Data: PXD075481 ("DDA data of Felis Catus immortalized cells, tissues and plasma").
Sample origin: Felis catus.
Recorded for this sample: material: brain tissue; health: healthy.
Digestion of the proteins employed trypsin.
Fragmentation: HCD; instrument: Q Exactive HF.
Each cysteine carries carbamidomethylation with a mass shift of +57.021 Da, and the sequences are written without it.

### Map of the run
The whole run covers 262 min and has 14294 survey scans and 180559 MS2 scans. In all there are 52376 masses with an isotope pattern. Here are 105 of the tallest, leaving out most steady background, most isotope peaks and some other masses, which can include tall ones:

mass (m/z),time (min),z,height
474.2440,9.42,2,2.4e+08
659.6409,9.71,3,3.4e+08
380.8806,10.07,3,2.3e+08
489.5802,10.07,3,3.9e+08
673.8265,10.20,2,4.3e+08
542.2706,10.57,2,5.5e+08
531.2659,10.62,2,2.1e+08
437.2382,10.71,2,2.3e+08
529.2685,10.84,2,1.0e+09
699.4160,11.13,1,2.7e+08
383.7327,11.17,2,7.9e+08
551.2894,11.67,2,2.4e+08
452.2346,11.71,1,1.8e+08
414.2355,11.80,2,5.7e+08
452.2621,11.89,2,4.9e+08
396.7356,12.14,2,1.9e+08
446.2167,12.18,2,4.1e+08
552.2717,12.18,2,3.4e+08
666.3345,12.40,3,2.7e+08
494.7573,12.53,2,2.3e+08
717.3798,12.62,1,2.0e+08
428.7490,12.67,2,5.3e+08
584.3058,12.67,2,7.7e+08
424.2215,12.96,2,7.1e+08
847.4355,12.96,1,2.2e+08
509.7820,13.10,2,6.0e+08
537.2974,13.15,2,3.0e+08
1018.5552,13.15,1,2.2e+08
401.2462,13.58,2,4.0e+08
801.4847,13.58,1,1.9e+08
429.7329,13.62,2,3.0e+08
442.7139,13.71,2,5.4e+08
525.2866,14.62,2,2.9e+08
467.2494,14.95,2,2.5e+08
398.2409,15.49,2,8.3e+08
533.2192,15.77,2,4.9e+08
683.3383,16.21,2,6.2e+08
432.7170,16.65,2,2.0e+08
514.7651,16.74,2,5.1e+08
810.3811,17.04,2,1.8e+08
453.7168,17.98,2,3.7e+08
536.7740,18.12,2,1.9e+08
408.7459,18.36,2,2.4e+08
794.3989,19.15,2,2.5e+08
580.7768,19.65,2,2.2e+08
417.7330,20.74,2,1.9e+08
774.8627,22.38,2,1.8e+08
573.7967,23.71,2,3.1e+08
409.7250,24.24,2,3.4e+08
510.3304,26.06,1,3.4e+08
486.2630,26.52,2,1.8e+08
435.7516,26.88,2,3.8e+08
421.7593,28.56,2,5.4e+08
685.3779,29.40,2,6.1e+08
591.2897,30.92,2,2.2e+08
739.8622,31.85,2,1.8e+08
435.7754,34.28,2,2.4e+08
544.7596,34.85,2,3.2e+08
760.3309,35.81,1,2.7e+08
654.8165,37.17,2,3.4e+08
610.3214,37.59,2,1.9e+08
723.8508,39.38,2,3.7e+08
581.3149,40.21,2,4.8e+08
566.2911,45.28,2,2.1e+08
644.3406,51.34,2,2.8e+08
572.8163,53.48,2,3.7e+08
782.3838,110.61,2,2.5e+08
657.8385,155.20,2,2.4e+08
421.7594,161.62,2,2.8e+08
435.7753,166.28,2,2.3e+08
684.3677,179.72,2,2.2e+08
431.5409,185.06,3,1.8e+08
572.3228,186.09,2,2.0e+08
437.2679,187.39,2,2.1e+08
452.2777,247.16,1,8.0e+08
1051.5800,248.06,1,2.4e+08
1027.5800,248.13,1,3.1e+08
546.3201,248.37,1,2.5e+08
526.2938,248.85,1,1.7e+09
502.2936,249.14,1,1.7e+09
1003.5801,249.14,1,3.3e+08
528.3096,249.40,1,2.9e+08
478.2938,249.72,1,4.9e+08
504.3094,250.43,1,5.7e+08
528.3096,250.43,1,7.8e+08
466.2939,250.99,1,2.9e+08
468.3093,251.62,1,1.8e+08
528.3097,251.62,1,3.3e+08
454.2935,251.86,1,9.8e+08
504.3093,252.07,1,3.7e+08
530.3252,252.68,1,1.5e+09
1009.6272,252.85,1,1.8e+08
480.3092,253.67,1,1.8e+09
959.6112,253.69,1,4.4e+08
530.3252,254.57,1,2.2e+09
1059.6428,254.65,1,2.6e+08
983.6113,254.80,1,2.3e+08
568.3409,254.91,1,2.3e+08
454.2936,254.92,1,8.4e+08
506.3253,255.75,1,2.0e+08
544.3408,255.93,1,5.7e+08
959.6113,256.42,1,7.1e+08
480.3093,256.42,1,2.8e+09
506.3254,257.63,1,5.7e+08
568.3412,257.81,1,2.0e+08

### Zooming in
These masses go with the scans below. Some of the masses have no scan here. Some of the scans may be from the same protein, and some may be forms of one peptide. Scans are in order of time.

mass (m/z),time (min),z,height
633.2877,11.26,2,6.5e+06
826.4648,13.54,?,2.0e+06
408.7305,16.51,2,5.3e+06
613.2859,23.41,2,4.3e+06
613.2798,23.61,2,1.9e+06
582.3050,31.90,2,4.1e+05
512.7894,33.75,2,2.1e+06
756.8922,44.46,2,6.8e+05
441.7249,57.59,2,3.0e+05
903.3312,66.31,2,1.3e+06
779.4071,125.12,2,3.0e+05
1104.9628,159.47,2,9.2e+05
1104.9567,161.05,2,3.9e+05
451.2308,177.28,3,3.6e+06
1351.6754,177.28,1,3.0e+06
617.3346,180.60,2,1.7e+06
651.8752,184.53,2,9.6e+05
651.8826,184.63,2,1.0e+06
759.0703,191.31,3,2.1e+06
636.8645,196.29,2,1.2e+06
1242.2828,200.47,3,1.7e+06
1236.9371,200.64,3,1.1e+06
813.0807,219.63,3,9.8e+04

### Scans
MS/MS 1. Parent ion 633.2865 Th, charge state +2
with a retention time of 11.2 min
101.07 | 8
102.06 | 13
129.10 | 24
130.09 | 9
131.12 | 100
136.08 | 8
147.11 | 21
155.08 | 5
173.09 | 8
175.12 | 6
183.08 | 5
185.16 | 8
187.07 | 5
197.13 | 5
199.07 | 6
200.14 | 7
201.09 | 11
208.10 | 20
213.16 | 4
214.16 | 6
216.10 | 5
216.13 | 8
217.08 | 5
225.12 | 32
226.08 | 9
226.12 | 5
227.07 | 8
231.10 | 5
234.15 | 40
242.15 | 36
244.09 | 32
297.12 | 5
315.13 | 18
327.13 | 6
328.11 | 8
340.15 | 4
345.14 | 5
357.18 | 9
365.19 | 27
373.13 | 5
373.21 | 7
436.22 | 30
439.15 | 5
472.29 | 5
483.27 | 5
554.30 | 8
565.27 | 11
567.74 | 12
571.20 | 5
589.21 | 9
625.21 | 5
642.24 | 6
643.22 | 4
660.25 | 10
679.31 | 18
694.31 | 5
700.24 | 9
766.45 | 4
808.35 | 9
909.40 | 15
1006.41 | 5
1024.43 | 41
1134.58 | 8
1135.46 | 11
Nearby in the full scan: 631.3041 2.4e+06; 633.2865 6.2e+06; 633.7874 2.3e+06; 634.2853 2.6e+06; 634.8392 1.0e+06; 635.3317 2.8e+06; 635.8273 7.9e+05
Fragment ions: 147.11 y1, 234.15 y2, 365.19 y3, 436.22 y4, 565.27 y5, 679.31 y6, 808.35 y7, 909.40 y8, 1024.43 y9, 242.15 b2, 357.18 b3, 129.10 y1-H2O, 130.09 y1-NH3, 216.13 y2-H2O, 1006.41 y9-H2O, 1135.46 y10-NH3, 567.74 y10-H2O(2+), 225.12 b2-NH3, 340.15 b3-NH3, 214.16 a2, 173.09 int(EA-CO), 183.08 int(EA-H2O), 199.07 int(DT-H2O), 201.09 int(EA), 216.10 int(QD-CO), 217.08 int(DT), 231.10 int(TE), 244.09 int(QD), 297.12 int(NEA-H2O), 315.13 int(NEA), 327.13 int(QDT-H2O), 345.14 int(QDT), 373.13 int(ENE), 101.07 immonium Q, 102.06 immonium E
Putative peptide: LQDTENEAMSK
Confidence: almost certain, 99%
Source protein: Formin like 2 (FMNL2, A0ABI7XUX3)

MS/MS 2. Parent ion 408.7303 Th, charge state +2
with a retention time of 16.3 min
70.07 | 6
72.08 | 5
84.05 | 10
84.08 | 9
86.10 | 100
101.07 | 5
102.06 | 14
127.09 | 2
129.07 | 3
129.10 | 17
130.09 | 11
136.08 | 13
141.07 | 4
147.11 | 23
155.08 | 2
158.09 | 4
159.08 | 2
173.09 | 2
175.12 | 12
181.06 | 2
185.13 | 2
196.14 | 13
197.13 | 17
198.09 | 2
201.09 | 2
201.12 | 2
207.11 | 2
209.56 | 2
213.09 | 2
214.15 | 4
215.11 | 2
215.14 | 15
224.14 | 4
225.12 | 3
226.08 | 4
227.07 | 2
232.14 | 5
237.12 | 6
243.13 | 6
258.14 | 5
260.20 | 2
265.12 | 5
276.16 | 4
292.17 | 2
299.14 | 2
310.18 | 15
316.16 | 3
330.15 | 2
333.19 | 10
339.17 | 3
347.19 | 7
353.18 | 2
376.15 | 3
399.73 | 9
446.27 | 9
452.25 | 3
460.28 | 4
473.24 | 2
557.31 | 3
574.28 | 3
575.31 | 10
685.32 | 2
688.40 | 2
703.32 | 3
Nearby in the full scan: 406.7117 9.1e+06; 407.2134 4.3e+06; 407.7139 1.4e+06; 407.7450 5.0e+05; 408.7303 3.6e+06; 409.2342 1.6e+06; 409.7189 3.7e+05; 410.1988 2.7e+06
Fragment ions: 147.11 y1, 276.16 y2, 347.19 y3, 460.28 y4, 129.10 y1-H2O, 130.09 y1-NH3, 258.14 y2-H2O, 226.08 b2-H2O, 227.07 b2-NH3, 339.17 b3-H2O, 452.25 b4-H2O, 101.07 a1, 399.73 precursor-H2O(2+), 84.05 immonium E-H2O, 84.08 immonium K-NH3, 86.10 immonium L/I, 102.06 immonium E
Putative peptide: QDILAEK
Confidence: highly likely, 95%
Source protein: Zinc finger protein 114 (ZNF114, A0ABI7Y0K6)
Likely also present: QLEITGR, charge 2, m/z 408.74; its peaks: 175.12 y1, 232.14 y2, 333.19 y3, 446.27 y4, 575.31 y5, 688.40 y6

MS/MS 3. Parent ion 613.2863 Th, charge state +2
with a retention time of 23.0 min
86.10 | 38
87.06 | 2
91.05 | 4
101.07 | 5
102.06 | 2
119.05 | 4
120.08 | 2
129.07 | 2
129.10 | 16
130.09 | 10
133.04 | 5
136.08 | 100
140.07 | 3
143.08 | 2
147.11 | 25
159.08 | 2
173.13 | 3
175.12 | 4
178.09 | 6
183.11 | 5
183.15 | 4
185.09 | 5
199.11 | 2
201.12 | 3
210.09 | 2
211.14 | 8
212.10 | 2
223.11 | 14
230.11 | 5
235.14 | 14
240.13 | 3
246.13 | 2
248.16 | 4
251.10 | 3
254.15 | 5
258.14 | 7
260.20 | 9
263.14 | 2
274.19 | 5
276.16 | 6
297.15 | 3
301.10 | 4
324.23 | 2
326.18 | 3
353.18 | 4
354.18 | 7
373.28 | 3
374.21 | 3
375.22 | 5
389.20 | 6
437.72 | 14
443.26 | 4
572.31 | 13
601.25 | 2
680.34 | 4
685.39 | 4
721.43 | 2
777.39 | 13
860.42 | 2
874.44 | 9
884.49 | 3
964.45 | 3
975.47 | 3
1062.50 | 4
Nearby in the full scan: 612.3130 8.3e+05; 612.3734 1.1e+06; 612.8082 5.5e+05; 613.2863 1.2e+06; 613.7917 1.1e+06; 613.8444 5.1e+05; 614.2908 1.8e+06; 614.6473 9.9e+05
Fragment ions: 147.11 y1, 276.16 y2, 375.22 y3, 975.47 y8, 1062.50 y9, 251.10 b2, 129.10 y1-H2O, 130.09 y1-NH3, 258.14 y2-H2O, 223.11 a2, 86.10 immonium L/I, 87.06 immonium N, 102.06 immonium E, 136.08 immonium Y
Putative peptide: YSDEENLVEK
Confidence: almost certain, 99%
Source protein: Allograft inflammatory factor 1 like (AIF1L, A0ABI8APK7)

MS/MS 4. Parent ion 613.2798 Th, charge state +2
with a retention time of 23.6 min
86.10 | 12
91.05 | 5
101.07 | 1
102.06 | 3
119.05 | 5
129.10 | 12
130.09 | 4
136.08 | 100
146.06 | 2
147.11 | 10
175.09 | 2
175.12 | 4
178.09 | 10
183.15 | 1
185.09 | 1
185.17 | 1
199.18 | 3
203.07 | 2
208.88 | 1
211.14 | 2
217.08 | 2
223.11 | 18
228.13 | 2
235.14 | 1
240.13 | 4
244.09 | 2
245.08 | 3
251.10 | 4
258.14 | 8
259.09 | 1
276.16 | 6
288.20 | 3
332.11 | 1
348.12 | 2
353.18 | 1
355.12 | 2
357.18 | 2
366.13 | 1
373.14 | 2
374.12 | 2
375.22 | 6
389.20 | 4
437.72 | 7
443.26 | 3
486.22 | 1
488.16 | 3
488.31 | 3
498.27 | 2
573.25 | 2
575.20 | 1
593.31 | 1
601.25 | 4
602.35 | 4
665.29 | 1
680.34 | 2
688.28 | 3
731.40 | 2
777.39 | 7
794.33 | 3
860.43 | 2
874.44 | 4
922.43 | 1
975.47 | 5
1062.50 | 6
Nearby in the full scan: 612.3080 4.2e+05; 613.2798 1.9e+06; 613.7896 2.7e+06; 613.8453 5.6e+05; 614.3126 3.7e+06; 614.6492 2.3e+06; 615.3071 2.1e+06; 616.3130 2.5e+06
The same precursor as scan 3. Recurring here: scan 3's b2, y1, y2, y3, y8 and y9.
Fragment ions: 147.11 y1, 276.16 y2, 375.22 y3, 488.31 y4, 602.35 y5, 731.40 y6, 860.43 y7, 975.47 y8, 1062.50 y9, 251.10 b2, 366.13 b3, 129.10 y1-H2O, 130.09 y1-NH3, 258.14 y2-H2O, 348.12 b3-H2O, 223.11 a2, 203.07 int(SD), 217.08 int(DE-CO), 228.13 int(NL), 244.09 int(EN), 245.08 int(DE), 259.09 int(EE), 332.11 int(SDE), 357.18 int(ENL), 373.14 int(EEN), 374.12 int(DEE), 486.22 int(EENL), 488.16 int(DEEN), 86.10 immonium L/I, 102.06 immonium E, 136.08 immonium Y
Putative peptide: YSDEENLVEK
Confidence: almost certain, 99%
Source protein: Allograft inflammatory factor 1 like (AIF1L, A0ABI8APK7)

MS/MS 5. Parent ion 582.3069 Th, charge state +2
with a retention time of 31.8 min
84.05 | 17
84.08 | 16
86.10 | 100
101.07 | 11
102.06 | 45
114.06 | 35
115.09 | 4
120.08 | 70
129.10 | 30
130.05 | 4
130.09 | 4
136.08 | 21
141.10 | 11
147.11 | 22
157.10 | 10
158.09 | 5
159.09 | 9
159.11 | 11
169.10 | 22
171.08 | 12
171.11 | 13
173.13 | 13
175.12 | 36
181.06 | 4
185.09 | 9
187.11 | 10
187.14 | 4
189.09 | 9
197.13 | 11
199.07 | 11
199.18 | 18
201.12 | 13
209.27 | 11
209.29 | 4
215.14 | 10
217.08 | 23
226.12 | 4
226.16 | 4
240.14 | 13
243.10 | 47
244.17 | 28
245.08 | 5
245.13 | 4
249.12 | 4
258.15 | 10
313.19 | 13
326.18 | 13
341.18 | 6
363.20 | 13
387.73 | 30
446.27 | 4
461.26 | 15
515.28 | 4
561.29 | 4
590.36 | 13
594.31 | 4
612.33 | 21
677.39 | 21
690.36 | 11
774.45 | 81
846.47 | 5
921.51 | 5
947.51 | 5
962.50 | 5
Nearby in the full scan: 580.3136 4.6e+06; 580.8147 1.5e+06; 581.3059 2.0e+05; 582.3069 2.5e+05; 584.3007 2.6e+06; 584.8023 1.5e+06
Fragment ions: 175.12 y1, 363.20 y3, 590.36 y5, 677.39 y6, 774.45 y7, 387.73 y7(2+), 921.51 y8, 461.26 y8(2+), 114.06 b1, 243.10 b2, 158.09 y1-NH3, 313.19 int(PSK), 84.05 immonium E-H2O, 84.08 immonium K-NH3, 102.06 immonium E, 120.08 immonium F
Putative peptide: (ac)-AEFPSKVSTR
Confidence: almost certain, 99%
Source protein: Plasmolipin (PLLP, A0ABI7VYJ0)

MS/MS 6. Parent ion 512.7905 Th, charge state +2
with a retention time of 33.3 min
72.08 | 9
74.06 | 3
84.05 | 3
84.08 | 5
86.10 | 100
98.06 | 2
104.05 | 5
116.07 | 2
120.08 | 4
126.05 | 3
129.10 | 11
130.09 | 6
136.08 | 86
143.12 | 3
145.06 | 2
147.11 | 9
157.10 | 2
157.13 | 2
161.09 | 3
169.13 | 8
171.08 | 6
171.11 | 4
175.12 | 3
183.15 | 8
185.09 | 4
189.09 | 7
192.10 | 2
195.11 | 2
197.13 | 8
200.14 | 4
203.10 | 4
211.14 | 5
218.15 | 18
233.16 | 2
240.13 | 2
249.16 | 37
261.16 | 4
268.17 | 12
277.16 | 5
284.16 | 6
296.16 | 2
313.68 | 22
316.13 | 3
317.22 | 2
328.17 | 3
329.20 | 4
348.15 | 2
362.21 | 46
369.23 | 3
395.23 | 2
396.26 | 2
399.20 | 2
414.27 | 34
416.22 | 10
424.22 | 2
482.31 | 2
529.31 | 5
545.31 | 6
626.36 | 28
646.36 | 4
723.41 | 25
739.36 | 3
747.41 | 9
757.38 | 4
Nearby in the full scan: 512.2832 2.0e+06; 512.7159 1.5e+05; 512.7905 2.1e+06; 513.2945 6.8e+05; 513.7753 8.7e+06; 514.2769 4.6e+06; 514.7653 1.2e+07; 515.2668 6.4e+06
Fragment ions: 175.12 y1, 329.20 y3, 416.22 y4, 529.31 y5, 626.36 y6, 313.68 y6(2+), 723.41 y7, 362.21 y7(2+), 189.09 b2, 171.08 b2-H2O, 284.16 b3-H2O, 74.06 a1, 161.09 a2, 157.10 int(SP-CO), 183.15 int(LP-CO), 185.09 int(SP), 195.11 int(PP), 211.14 int(LP), 395.23 int(SLPP), 86.10 immonium L/I
Putative peptide: TSLPPISPGR
Confidence: almost certain, 99%
Source protein: Discs large MAGUK scaffold protein 2 (DLG2, A0ABI7Z4T5)
Likely also present: LYTTMPVAK, charge 2, m/z 512.28; its peaks: 147.11 y1, 218.15 y2, 277.16 b2, 317.22 y3, 414.27 y4, 545.31 y5, 646.36 y6, 747.41 y7

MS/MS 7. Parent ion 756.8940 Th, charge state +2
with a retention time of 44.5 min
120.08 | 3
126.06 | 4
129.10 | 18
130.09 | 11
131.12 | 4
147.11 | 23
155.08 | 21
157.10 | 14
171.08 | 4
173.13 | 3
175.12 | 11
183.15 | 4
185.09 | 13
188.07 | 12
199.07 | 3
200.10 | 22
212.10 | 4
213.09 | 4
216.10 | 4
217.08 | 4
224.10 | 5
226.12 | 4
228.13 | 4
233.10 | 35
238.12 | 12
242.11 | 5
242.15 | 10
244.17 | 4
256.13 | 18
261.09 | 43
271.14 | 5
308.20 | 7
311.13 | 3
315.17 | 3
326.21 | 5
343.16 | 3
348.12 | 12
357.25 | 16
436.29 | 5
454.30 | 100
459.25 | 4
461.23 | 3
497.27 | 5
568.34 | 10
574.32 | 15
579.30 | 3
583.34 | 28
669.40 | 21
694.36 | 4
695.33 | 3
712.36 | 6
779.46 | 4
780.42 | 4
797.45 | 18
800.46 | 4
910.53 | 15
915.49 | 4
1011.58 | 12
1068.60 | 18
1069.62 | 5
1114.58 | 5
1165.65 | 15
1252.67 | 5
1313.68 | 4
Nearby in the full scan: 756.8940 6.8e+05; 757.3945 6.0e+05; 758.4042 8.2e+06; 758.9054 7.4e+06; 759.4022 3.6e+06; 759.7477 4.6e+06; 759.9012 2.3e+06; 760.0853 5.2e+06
Fragment ions: 147.11 y1, 357.25 y3, 454.30 y4, 568.34 y5, 669.40 y6, 797.45 y7, 910.53 y8, 1011.58 y9, 1068.60 y10, 1165.65 y11, 583.34 y11(2+), 1252.67 y12, 261.09 b2, 348.12 b3, 129.10 y1-H2O, 130.09 y1-NH3, 436.29 y4-H2O, 780.42 y7-NH3, 574.32 y11-H2O(2+), 233.10 a2, 155.08 int(PG), 157.10 int(SP-CO), 185.09 int(SP), 199.07 int(ES-H2O), 212.10 int(NP), 216.10 int(TN), 217.08 int(ES), 224.10 int(SPG-H2O), 238.12 int(PGT-H2O), 242.11 int(SPG), 242.15 int(LQ), 256.13 int(PGT), 308.20 int(PPL), 343.16 int(SPGT), 497.27 int(PGTLQ)
Putative peptide: MESPGTLQTNPPLK
Confidence: almost certain, 99%
Source protein: TNF receptor-associated factor (TRAF3, A0ABI7X4B7)

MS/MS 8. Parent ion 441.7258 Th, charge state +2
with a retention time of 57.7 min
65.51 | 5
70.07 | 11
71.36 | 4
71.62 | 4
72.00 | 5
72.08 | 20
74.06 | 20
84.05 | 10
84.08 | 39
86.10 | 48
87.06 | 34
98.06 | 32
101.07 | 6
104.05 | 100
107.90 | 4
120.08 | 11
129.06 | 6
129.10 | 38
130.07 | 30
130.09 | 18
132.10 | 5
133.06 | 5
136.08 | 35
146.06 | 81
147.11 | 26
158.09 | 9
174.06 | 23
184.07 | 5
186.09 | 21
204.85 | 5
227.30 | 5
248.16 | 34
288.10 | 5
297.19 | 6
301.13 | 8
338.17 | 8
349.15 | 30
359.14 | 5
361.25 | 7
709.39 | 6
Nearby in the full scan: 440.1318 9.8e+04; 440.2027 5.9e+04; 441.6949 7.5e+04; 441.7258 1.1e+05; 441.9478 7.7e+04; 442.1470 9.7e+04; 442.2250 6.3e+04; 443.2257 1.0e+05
Fragment ions: 147.11 y1, 248.16 y2, 361.25 y3, 709.39 y6, 174.06 b1, 288.10 b2, 359.14 b3, 129.10 y1-H2O, 130.09 y1-NH3, 146.06 a1, 158.09 int(NA-CO), 186.09 int(NA), 349.15 int(NAY), 74.06 immonium T, 84.08 immonium K-NH3, 86.10 immonium L/I, 87.06 immonium N, 104.05 immonium M, 136.08 immonium Y
Putative peptide: (ac)-MNAYLTK
Confidence: almost certain, 99%
Source protein: Discs large MAGUK scaffold protein 2 (DLG2, A0ABI7Z4T5)

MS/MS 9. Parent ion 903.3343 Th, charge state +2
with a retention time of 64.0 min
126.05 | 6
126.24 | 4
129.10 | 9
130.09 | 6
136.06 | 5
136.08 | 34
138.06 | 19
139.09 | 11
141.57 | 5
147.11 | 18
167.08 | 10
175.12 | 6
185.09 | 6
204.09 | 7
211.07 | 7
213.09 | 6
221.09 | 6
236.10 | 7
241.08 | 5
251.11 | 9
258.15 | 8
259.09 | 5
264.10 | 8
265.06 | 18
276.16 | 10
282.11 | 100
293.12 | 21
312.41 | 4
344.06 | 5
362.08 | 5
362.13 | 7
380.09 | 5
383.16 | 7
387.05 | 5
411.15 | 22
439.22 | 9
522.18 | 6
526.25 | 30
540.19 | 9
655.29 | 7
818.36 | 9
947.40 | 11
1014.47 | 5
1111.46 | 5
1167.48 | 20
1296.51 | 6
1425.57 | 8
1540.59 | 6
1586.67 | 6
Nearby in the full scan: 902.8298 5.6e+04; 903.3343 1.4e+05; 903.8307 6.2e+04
Fragment ions: no assignments
Putative peptide: not identified

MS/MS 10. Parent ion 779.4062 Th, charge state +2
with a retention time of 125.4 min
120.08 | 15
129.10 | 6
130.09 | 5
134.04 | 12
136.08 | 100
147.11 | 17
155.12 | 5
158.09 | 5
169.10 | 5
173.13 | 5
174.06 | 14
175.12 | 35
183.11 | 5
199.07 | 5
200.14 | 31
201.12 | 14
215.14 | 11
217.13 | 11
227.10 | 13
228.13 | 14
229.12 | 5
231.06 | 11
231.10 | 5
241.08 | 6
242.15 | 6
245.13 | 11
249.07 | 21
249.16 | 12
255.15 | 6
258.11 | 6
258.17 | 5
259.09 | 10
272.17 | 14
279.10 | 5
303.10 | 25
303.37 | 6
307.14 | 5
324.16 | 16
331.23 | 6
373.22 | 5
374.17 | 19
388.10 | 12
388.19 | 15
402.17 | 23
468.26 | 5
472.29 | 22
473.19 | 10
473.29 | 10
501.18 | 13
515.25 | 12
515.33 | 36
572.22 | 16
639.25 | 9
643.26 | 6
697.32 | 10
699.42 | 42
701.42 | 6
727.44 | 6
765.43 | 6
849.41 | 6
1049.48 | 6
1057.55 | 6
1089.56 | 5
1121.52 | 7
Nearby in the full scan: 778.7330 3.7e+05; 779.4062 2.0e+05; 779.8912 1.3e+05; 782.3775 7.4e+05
Fragment ions: 147.11 y1, 331.23 y3, 727.44 y7, 1057.55 y10, 388.19 b3, 129.10 y1-H2O, 130.09 y1-NH3, 136.08 immonium Y
Putative peptide: (pyro)-QIYLTDNPEAVAIK
Confidence: about even, 50%
Runners-up: none of these [about even, 50%]
Source protein: Adaptor protein, phosphotyrosine interacting with PH domain and leucine zipper 2 (APPL2, A0ABI7ZSX2), if the peptide is right

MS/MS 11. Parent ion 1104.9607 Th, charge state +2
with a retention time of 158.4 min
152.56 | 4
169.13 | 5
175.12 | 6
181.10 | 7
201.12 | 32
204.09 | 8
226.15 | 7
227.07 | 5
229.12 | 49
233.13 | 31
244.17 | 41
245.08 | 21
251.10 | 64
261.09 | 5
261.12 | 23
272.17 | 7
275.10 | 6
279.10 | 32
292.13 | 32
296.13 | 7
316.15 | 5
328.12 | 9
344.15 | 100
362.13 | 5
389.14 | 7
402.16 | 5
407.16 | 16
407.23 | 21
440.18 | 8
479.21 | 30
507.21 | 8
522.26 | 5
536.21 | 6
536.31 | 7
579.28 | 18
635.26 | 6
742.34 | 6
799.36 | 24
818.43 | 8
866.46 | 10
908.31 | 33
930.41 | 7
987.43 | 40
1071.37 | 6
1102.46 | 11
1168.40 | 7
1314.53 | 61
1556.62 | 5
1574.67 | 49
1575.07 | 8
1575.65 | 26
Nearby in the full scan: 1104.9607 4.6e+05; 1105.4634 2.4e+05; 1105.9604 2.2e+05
Fragment ions: 244.17 y2, 407.23 y3, 522.26 y4, 579.28 y5, 742.34 y6, 799.36 y7, 930.41 y8, 987.43 y9, 1102.46 y10, 1314.53 y12, 1574.67 y14, 229.12 b2, 344.15 b3, 507.21 b4, 635.26 b5, 226.15 y2-H2O, 1556.62 y14-H2O, 201.12 a2, 316.15 a3, 479.21 a4, 227.07 int(ED-H2O), 233.13 int(PY-CO), 245.08 int(ED), 251.10 int(DY-CO), 261.12 int(PY), 279.10 int(DY), 292.13 int(YQ), 328.12 int(PDD)
Putative peptide: VEDYQPYPDDGMGYGDYPK
Confidence: almost certain, 99%
Source protein: Complex I-ASHI (NMRK1, A0ABI7YWV1)

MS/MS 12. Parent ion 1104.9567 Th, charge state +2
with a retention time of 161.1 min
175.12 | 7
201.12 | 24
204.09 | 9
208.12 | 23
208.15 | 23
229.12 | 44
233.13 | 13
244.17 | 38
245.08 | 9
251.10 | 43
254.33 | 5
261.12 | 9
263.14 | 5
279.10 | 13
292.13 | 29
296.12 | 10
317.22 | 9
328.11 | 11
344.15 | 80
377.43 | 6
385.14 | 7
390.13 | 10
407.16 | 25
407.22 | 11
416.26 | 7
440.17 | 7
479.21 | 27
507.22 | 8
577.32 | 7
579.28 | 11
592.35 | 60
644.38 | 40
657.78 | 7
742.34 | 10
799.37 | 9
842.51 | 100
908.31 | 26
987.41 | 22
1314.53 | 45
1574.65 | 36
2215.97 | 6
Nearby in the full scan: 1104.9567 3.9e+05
The same precursor as scan 11, but 3 min later. Recurring here: that scan's y2, y3, y5, y6, y7, y9, y12 and y14.
Fragment ions: 244.17 y2, 407.22 y3, 579.28 y5, 742.34 y6, 799.37 y7, 987.41 y9, 1314.53 y12, 657.78 y12(2+), 1574.65 y14, 229.12 b2, 344.15 b3, 507.22 b4, 201.12 a2, 479.21 a4, 328.11 int(PDD), 385.14 int(PDDG), 407.16 int(DYQ)
Putative peptide: VEDYQPYPDDGMGYGDYPK
Confidence: almost certain, 99%
Source protein: Complex I-ASHI (NMRK1, A0ABI7YWV1)

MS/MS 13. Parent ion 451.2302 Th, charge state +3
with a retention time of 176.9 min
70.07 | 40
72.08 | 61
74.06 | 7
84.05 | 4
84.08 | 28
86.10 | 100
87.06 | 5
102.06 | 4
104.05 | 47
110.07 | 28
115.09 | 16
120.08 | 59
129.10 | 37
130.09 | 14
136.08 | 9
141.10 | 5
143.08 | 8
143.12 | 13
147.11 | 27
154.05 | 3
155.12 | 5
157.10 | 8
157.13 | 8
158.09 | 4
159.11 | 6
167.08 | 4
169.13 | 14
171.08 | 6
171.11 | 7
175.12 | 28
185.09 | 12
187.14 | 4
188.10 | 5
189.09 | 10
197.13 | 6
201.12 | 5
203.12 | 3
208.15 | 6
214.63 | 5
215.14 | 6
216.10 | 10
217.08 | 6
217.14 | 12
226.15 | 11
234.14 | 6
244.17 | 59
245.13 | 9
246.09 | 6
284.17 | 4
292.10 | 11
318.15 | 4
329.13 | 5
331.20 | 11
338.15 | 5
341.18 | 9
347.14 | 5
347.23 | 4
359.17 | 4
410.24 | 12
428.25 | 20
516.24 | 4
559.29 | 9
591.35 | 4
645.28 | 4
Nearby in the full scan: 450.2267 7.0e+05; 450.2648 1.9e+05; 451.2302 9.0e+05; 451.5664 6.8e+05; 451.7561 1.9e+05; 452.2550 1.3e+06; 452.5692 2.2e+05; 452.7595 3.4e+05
Fragment ions: 147.11 y1, 74.06 y1(2+), 244.17 y2, 331.20 y3, 428.25 y4, 214.63 y4(2+), 559.29 y5, 245.13 b2, 359.17 b3, 129.10 y1-H2O, 130.09 y1-NH3, 226.15 y2-H2O, 157.10 y3-H2O(2+), 410.24 y4-H2O, 217.14 a2, 167.08 int(PS-H2O), 185.09 int(PS), 188.10 int(NT-CO), 216.10 int(NT), 246.09 int(MN), 318.15 int(SVM), 329.13 int(MNT-H2O), 347.14 int(MNT), 70.07 immonium P, 72.08 immonium V, 84.08 immonium K-NH3, 86.10 immonium L/I, 87.06 immonium N, 104.05 immonium M, 120.08 immonium F
Putative peptide: IMNTFSVMPSPK
Confidence: almost certain, 99%
Source protein: a variant or close relative of Tubulin beta 4A class IVa (TUBB4A, A0ABI8ASP1)

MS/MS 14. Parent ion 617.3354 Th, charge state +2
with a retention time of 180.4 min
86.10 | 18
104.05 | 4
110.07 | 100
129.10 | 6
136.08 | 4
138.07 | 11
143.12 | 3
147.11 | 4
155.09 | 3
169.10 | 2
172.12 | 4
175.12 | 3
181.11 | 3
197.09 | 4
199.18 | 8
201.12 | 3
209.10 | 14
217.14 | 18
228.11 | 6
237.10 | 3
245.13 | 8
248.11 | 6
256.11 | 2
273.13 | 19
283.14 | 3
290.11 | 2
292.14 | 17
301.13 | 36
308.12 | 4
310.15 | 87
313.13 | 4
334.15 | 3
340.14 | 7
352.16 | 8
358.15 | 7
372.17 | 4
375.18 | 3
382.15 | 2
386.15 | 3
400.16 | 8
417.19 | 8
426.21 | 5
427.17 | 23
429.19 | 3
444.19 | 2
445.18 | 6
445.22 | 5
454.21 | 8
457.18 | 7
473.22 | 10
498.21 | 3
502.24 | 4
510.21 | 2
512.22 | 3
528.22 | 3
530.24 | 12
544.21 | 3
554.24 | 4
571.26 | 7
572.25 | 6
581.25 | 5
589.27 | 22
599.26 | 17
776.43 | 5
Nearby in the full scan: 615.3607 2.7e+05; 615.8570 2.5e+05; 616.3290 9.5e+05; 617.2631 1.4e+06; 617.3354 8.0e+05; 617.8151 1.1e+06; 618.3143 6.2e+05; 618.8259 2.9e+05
Fragment ions: 147.11 y1, 776.43 y7, 245.13 b2, 129.10 y1-H2O, 217.14 a2, 86.10 immonium L/I, 104.05 immonium M
Putative peptide: MLVNPANVTFK
Confidence: highly likely, 90%
Source protein: Acyl-protein thioesterase 1 (PCBP3, A0ABI7Y4P1)

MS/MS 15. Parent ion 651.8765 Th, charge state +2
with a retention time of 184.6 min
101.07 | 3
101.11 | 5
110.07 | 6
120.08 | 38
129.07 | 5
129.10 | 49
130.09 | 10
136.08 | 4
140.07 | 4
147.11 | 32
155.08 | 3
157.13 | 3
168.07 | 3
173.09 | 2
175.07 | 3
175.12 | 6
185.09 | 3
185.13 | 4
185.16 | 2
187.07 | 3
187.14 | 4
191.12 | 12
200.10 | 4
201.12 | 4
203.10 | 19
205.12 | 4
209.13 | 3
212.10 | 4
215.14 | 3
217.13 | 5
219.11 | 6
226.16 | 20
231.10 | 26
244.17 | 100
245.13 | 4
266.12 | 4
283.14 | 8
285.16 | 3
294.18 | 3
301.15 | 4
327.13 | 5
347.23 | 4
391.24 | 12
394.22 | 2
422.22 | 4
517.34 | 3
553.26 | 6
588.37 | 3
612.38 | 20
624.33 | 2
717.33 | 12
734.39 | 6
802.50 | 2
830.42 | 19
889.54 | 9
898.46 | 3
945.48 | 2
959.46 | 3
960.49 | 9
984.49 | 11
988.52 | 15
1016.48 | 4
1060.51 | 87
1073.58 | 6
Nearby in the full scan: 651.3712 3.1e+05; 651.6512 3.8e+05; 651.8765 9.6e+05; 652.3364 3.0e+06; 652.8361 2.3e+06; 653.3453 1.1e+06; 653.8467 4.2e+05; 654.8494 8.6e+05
Fragment ions: 147.11 y1, 347.23 y3, 517.34 y5, 588.37 y6, 802.50 y8, 889.54 y9, 129.07 b2, 200.10 b3, 301.15 b4, 129.10 y1-H2O, 130.09 y1-NH3, 283.14 b4-H2O, 101.07 a2, 101.11 immonium K
Putative peptide: AGATISTLAGLSLK
Confidence: highly likely, 90%
Source protein: Dynactin subunit 4 (DCTN4, A0ABI7YEC5)
Likely also present: TEISFRPNDPK, charge 2, m/z 652.34; its peaks: 231.10 b2, 244.17 y2, 734.39 b6, 945.48 b8, 960.49 y8, 1060.51 b9, 1073.58 y9

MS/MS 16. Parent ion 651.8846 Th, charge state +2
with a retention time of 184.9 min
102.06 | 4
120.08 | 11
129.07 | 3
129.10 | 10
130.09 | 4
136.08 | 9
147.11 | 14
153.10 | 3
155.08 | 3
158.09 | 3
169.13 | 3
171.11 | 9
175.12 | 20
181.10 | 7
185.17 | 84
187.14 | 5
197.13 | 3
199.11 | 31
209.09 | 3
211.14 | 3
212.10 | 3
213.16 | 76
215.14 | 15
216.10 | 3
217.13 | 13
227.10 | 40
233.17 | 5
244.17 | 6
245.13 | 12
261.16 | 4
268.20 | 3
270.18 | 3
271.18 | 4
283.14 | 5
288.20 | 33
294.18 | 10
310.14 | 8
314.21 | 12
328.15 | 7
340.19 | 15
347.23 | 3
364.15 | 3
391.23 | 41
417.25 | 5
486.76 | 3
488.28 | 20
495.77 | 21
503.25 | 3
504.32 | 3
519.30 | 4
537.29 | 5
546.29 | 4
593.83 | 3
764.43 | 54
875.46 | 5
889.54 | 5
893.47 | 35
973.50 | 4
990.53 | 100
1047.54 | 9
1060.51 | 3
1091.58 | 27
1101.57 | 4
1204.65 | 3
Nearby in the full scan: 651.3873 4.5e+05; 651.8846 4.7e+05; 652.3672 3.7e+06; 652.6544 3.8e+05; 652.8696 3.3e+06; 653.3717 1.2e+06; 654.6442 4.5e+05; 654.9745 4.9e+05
The same precursor as scan 15 and at about the same time. Shared peaks include that scan's b2, y1, y3 and y9.
Fragment ions: 147.11 y1, 347.23 y3, 889.54 y9, 129.07 b2, 129.10 y1-H2O, 130.09 y1-NH3, 283.14 b4-H2O
Putative peptide: AGATISTLAGLSLK
Confidence: about even, 55%
Runners-up: none of these [about even, 45%]
Source protein: Dynactin subunit 4 (DCTN4, A0ABI7YEC5), if the peptide is right
Likely also present: VLTPELYAELR, charge 2, m/z 652.37; its peaks: 175.12 y1, 213.16 b2, 288.20 y2, 314.21 b3, 417.25 y3, 488.28 y4, 764.43 y6, 893.47 y7, 990.53 y8, 1091.58 y9, 1204.65 y10

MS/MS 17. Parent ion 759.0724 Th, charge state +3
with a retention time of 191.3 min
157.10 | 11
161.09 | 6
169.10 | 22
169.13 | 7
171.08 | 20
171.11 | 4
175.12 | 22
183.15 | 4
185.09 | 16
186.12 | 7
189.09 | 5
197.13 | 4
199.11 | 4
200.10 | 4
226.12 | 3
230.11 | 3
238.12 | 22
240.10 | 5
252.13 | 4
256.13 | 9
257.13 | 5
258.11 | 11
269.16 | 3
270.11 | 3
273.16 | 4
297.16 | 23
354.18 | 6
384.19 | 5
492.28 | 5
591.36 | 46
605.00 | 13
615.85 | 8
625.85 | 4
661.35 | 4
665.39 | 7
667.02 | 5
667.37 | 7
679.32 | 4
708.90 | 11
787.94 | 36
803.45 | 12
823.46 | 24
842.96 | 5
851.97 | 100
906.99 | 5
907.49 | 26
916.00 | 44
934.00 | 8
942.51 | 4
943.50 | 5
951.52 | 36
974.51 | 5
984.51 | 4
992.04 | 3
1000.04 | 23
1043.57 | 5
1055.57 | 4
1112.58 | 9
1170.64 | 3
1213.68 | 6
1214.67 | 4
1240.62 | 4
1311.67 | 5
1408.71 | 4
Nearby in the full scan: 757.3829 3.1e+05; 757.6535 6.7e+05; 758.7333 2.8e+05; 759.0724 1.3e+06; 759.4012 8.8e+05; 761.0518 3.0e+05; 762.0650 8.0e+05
Fragment ions: 175.12 y1, 591.36 y5, 803.45 y7, 615.85 y11(2+), 665.39 y12(2+), 708.90 y13(2+), 787.94 y15(2+), 823.46 y16(2+), 851.97 y17(2+), 916.00 y18(2+), 951.52 y19(2+), 1000.04 y20(2+), 1043.57 y21(2+), 189.09 b2, 942.51 y8-NH3, 1213.68 y11-NH3, 842.96 y17-H2O(2+), 906.99 y18-H2O(2+), 907.49 y18-NH3(2+), 171.08 b2-H2O, 258.11 b3-H2O, 161.09 a2, 157.10 int(SP-CO), 169.10 int(PA), 171.11 int(LG), 185.09 int(SP), 200.10 int(AQ), 230.11 int(AGT), 238.12 int(SPA-H2O), 256.13 int(SPA), 257.13 int(AQG), 297.16 int(PAQ), 354.18 int(PAQG), 384.19 int(SPAQ)
Putative peptide: TSSPAQGAGTSVSALRPDLGFVR picked at isotope +1
Confidence: almost certain, 99%
Source protein: Plasmolipin (PLLP, A0ABI7VYJ0)

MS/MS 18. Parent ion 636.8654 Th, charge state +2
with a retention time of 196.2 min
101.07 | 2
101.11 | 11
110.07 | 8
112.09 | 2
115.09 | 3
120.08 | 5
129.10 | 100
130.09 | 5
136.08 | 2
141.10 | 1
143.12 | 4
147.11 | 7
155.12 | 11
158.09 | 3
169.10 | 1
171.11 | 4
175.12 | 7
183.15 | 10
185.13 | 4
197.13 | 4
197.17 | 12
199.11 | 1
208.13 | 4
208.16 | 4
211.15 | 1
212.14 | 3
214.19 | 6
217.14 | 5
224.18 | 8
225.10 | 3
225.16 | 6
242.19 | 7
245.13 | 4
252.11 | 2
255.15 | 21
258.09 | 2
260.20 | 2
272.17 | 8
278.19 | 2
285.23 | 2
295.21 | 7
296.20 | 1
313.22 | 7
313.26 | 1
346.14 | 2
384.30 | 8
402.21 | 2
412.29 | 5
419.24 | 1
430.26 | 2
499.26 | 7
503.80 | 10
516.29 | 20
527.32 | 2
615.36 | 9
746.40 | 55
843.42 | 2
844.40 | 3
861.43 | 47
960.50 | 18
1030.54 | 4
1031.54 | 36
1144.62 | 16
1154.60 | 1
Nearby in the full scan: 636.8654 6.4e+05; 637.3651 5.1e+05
Fragment ions: 175.12 y1, 272.17 y2, 419.24 y3, 516.29 y4, 615.36 y5, 746.40 y6, 861.43 y7, 960.50 y8, 1031.54 y9, 1144.62 y10, 242.19 b2, 313.22 b3, 412.29 b4, 527.32 b5, 158.09 y1-NH3, 255.15 y2-NH3, 402.21 y3-NH3, 499.26 y4-NH3, 844.40 y7-NH3, 224.18 b2-H2O, 225.16 b2-NH3, 295.21 b3-H2O, 296.20 b3-NH3, 101.11 a1, 214.19 a2, 285.23 a3, 384.30 a4, 143.12 int(AV-CO), 171.11 int(AV), 185.13 int(LA), 197.13 int(VP), 217.14 int(PF-CO), 245.13 int(PF), 346.14 int(VN(deam)M), 112.09 immonium R-NH3, 120.08 immonium F
Putative peptide: KLAVN(deam)MVPFPR
Confidence: almost certain, 99%
Source protein: Tubulin beta 4A class IVa (TUBB4A, A0ABI8ASP1)

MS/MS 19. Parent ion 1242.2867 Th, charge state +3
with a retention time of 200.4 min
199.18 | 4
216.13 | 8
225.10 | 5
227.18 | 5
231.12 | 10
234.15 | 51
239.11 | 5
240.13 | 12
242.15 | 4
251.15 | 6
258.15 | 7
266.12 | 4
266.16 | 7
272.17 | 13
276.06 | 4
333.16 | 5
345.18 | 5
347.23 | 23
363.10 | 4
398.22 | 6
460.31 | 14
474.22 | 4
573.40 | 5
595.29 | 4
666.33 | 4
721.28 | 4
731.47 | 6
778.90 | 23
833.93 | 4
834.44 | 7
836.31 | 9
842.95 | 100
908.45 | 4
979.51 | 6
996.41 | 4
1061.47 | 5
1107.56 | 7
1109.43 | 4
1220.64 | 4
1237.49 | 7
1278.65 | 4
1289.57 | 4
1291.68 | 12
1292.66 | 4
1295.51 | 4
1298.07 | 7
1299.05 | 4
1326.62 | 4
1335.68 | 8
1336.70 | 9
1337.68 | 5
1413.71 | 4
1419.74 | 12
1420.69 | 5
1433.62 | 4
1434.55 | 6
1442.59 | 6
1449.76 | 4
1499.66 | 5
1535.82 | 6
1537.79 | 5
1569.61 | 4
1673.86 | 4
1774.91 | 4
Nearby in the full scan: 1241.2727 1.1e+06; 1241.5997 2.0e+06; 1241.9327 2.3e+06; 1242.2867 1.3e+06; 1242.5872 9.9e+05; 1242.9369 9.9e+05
Fragment ions: 258.15 b2, 345.18 b3, 474.22 b4, 721.28 b6, 836.31 b7, 1109.43 b9, 1237.49 b10, 1569.61 b13, 240.13 b2-H2O, 1433.62 b28-NH3(2+)
Putative peptide: KESESCDCLQGFQLTHSLGGGTGSGMGTLLISKIR
Confidence: about even, 60%
Runners-up: none of these [about even, 40%]
Source protein: a variant or close relative of Tubulin beta 4A class IVa (TUBB4A, A0ABI8ASP1), if the peptide is right

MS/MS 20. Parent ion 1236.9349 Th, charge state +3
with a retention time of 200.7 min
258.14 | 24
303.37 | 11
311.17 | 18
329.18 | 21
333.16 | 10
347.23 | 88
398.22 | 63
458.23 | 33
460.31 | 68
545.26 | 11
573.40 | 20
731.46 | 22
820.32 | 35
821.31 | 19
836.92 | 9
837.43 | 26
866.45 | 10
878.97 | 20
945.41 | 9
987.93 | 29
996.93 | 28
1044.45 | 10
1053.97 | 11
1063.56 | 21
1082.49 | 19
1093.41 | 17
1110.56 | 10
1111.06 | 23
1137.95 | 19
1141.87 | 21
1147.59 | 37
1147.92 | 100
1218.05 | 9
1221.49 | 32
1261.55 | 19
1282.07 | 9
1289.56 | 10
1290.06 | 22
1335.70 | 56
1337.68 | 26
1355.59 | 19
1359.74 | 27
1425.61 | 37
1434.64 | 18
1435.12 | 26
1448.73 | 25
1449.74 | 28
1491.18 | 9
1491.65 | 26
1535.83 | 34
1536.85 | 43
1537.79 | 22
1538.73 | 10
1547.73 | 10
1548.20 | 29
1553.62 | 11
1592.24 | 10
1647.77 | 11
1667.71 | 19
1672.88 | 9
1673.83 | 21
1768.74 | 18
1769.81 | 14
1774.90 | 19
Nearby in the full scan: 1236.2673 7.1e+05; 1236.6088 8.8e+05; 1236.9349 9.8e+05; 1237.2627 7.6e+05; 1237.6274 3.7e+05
Fragment ions: 258.14 b2, 329.18 b3, 458.23 b4, 545.26 b5, 820.32 b7, 1093.41 b9, 1221.49 b10, 1553.62 b13, 1289.56 b25(2+), 311.17 b3-H2O, 987.93 b17-NH3(2+), 1044.45 b18-NH3(2+), 1425.61 b28-NH3(2+), 1290.06 b25(2+) M+1
Putative peptide: KEAESCDCLQGFQLTHSLGGGTGSGMGTLLISKIR
Confidence: highly likely, 90%
Source protein: Tubulin beta 4A class IVa (TUBB4A, A0ABI8ASP1)

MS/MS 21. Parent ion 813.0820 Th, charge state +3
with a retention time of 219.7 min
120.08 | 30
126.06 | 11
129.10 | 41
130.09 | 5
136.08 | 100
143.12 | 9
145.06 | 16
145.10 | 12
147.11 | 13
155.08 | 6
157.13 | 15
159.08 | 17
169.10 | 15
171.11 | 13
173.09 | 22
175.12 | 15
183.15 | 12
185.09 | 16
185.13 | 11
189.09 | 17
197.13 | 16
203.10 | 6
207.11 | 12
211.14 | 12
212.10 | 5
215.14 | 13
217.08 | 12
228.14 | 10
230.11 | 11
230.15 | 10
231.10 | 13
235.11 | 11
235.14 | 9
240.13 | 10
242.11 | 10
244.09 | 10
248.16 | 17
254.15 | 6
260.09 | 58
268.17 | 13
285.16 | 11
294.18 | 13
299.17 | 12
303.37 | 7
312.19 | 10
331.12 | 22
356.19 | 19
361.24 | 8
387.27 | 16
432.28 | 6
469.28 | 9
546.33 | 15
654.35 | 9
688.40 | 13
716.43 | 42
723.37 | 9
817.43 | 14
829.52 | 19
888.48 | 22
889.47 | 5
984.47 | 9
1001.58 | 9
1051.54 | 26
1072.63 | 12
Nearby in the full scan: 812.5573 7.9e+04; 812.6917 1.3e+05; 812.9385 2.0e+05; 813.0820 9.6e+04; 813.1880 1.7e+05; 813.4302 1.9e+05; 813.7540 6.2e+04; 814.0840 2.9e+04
Fragment ions: 175.12 y1, 387.27 y3, 688.40 y6, 817.43 y7, 888.48 y8, 1051.54 y9, 169.10 b2, 268.17 b3, 285.16 int(LGN), 120.08 immonium F, 136.08 immonium Y
Putative peptide: APVMPLSCFLGNVYAESVDVLR
Confidence: highly likely, 90%
Source protein: Uncharacterized protein (PHAF1, A0ABI7W526)

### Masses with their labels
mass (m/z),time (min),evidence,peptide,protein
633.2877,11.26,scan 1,LQDTENEAMSK,FMNL2
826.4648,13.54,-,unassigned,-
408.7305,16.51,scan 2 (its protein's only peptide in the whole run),QDILAEK,ZNF114 (rests on one peptide)
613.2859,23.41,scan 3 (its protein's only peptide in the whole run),YSDEENLVEK,AIF1L (rests on one peptide)
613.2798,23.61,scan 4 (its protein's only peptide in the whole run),YSDEENLVEK,AIF1L (rests on one peptide)
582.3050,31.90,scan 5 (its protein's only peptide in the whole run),(ac)-AEFPSKVSTR,PLLP (rests on one peptide)
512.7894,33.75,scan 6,TSLPPISPGR,DLG2
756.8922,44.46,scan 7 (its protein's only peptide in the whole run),MESPGTLQTNPPLK,TRAF3 (rests on one peptide)
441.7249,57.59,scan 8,(ac)-MNAYLTK,DLG2
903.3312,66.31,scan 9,unassigned,-
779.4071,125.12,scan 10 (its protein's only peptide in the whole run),(pyro)-QIYLTDNPEAVAIK (only a guess),"APPL2, if the peptide is right (rests on one peptide)"
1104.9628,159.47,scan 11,VEDYQPYPDDGMGYGDYPK,NMRK1
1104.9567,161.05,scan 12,VEDYQPYPDDGMGYGDYPK,NMRK1
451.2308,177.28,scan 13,IMNTFSVMPSPK,a variant or close relative of TUBB4A
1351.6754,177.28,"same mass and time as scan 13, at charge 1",IMNTFSVMPSPK,a variant or close relative of TUBB4A
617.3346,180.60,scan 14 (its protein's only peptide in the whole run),MLVNPANVTFK,PCBP3 (rests on one peptide)
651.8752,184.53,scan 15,AGATISTLAGLSLK,DCTN4
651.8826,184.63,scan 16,AGATISTLAGLSLK (uncertain),"DCTN4, if the peptide is right"
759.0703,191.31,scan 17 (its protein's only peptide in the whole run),TSSPAQGAGTSVSALRPDLGFVR picked at isotope +1,PLLP (rests on one peptide)
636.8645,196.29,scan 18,KLAVN(deam)MVPFPR,TUBB4A
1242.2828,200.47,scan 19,KESESCDCLQGFQLTHSLGGGTGSGMGTLLISKIR (uncertain),"a variant or close relative of TUBB4A, if the peptide is right"
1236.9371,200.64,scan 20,KEAESCDCLQGFQLTHSLGGGTGSGMGTLLISKIR,TUBB4A
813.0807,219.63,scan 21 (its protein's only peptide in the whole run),APVMPLSCFLGNVYAESVDVLR,PHAF1 (rests on one peptide)

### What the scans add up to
- Scans 5 and 17: 2 peptides of Plasmolipin (PLLP, A0ABI7VYJ0). These scans cover residues 2-34 of its 182 residues.
- Scans 6 and 8: 2 peptides of Discs large MAGUK scaffold protein 2 (DLG2, A0ABI7Z4T5). These scans cover residues 1-7 and 352-361 of its 901 residues.
- Scans 13, 18 and 20: 3 peptides of Tubulin beta 4A class IVa (TUBB4A, A0ABI8ASP1) or of its close relatives. Scan 19 may belong here too.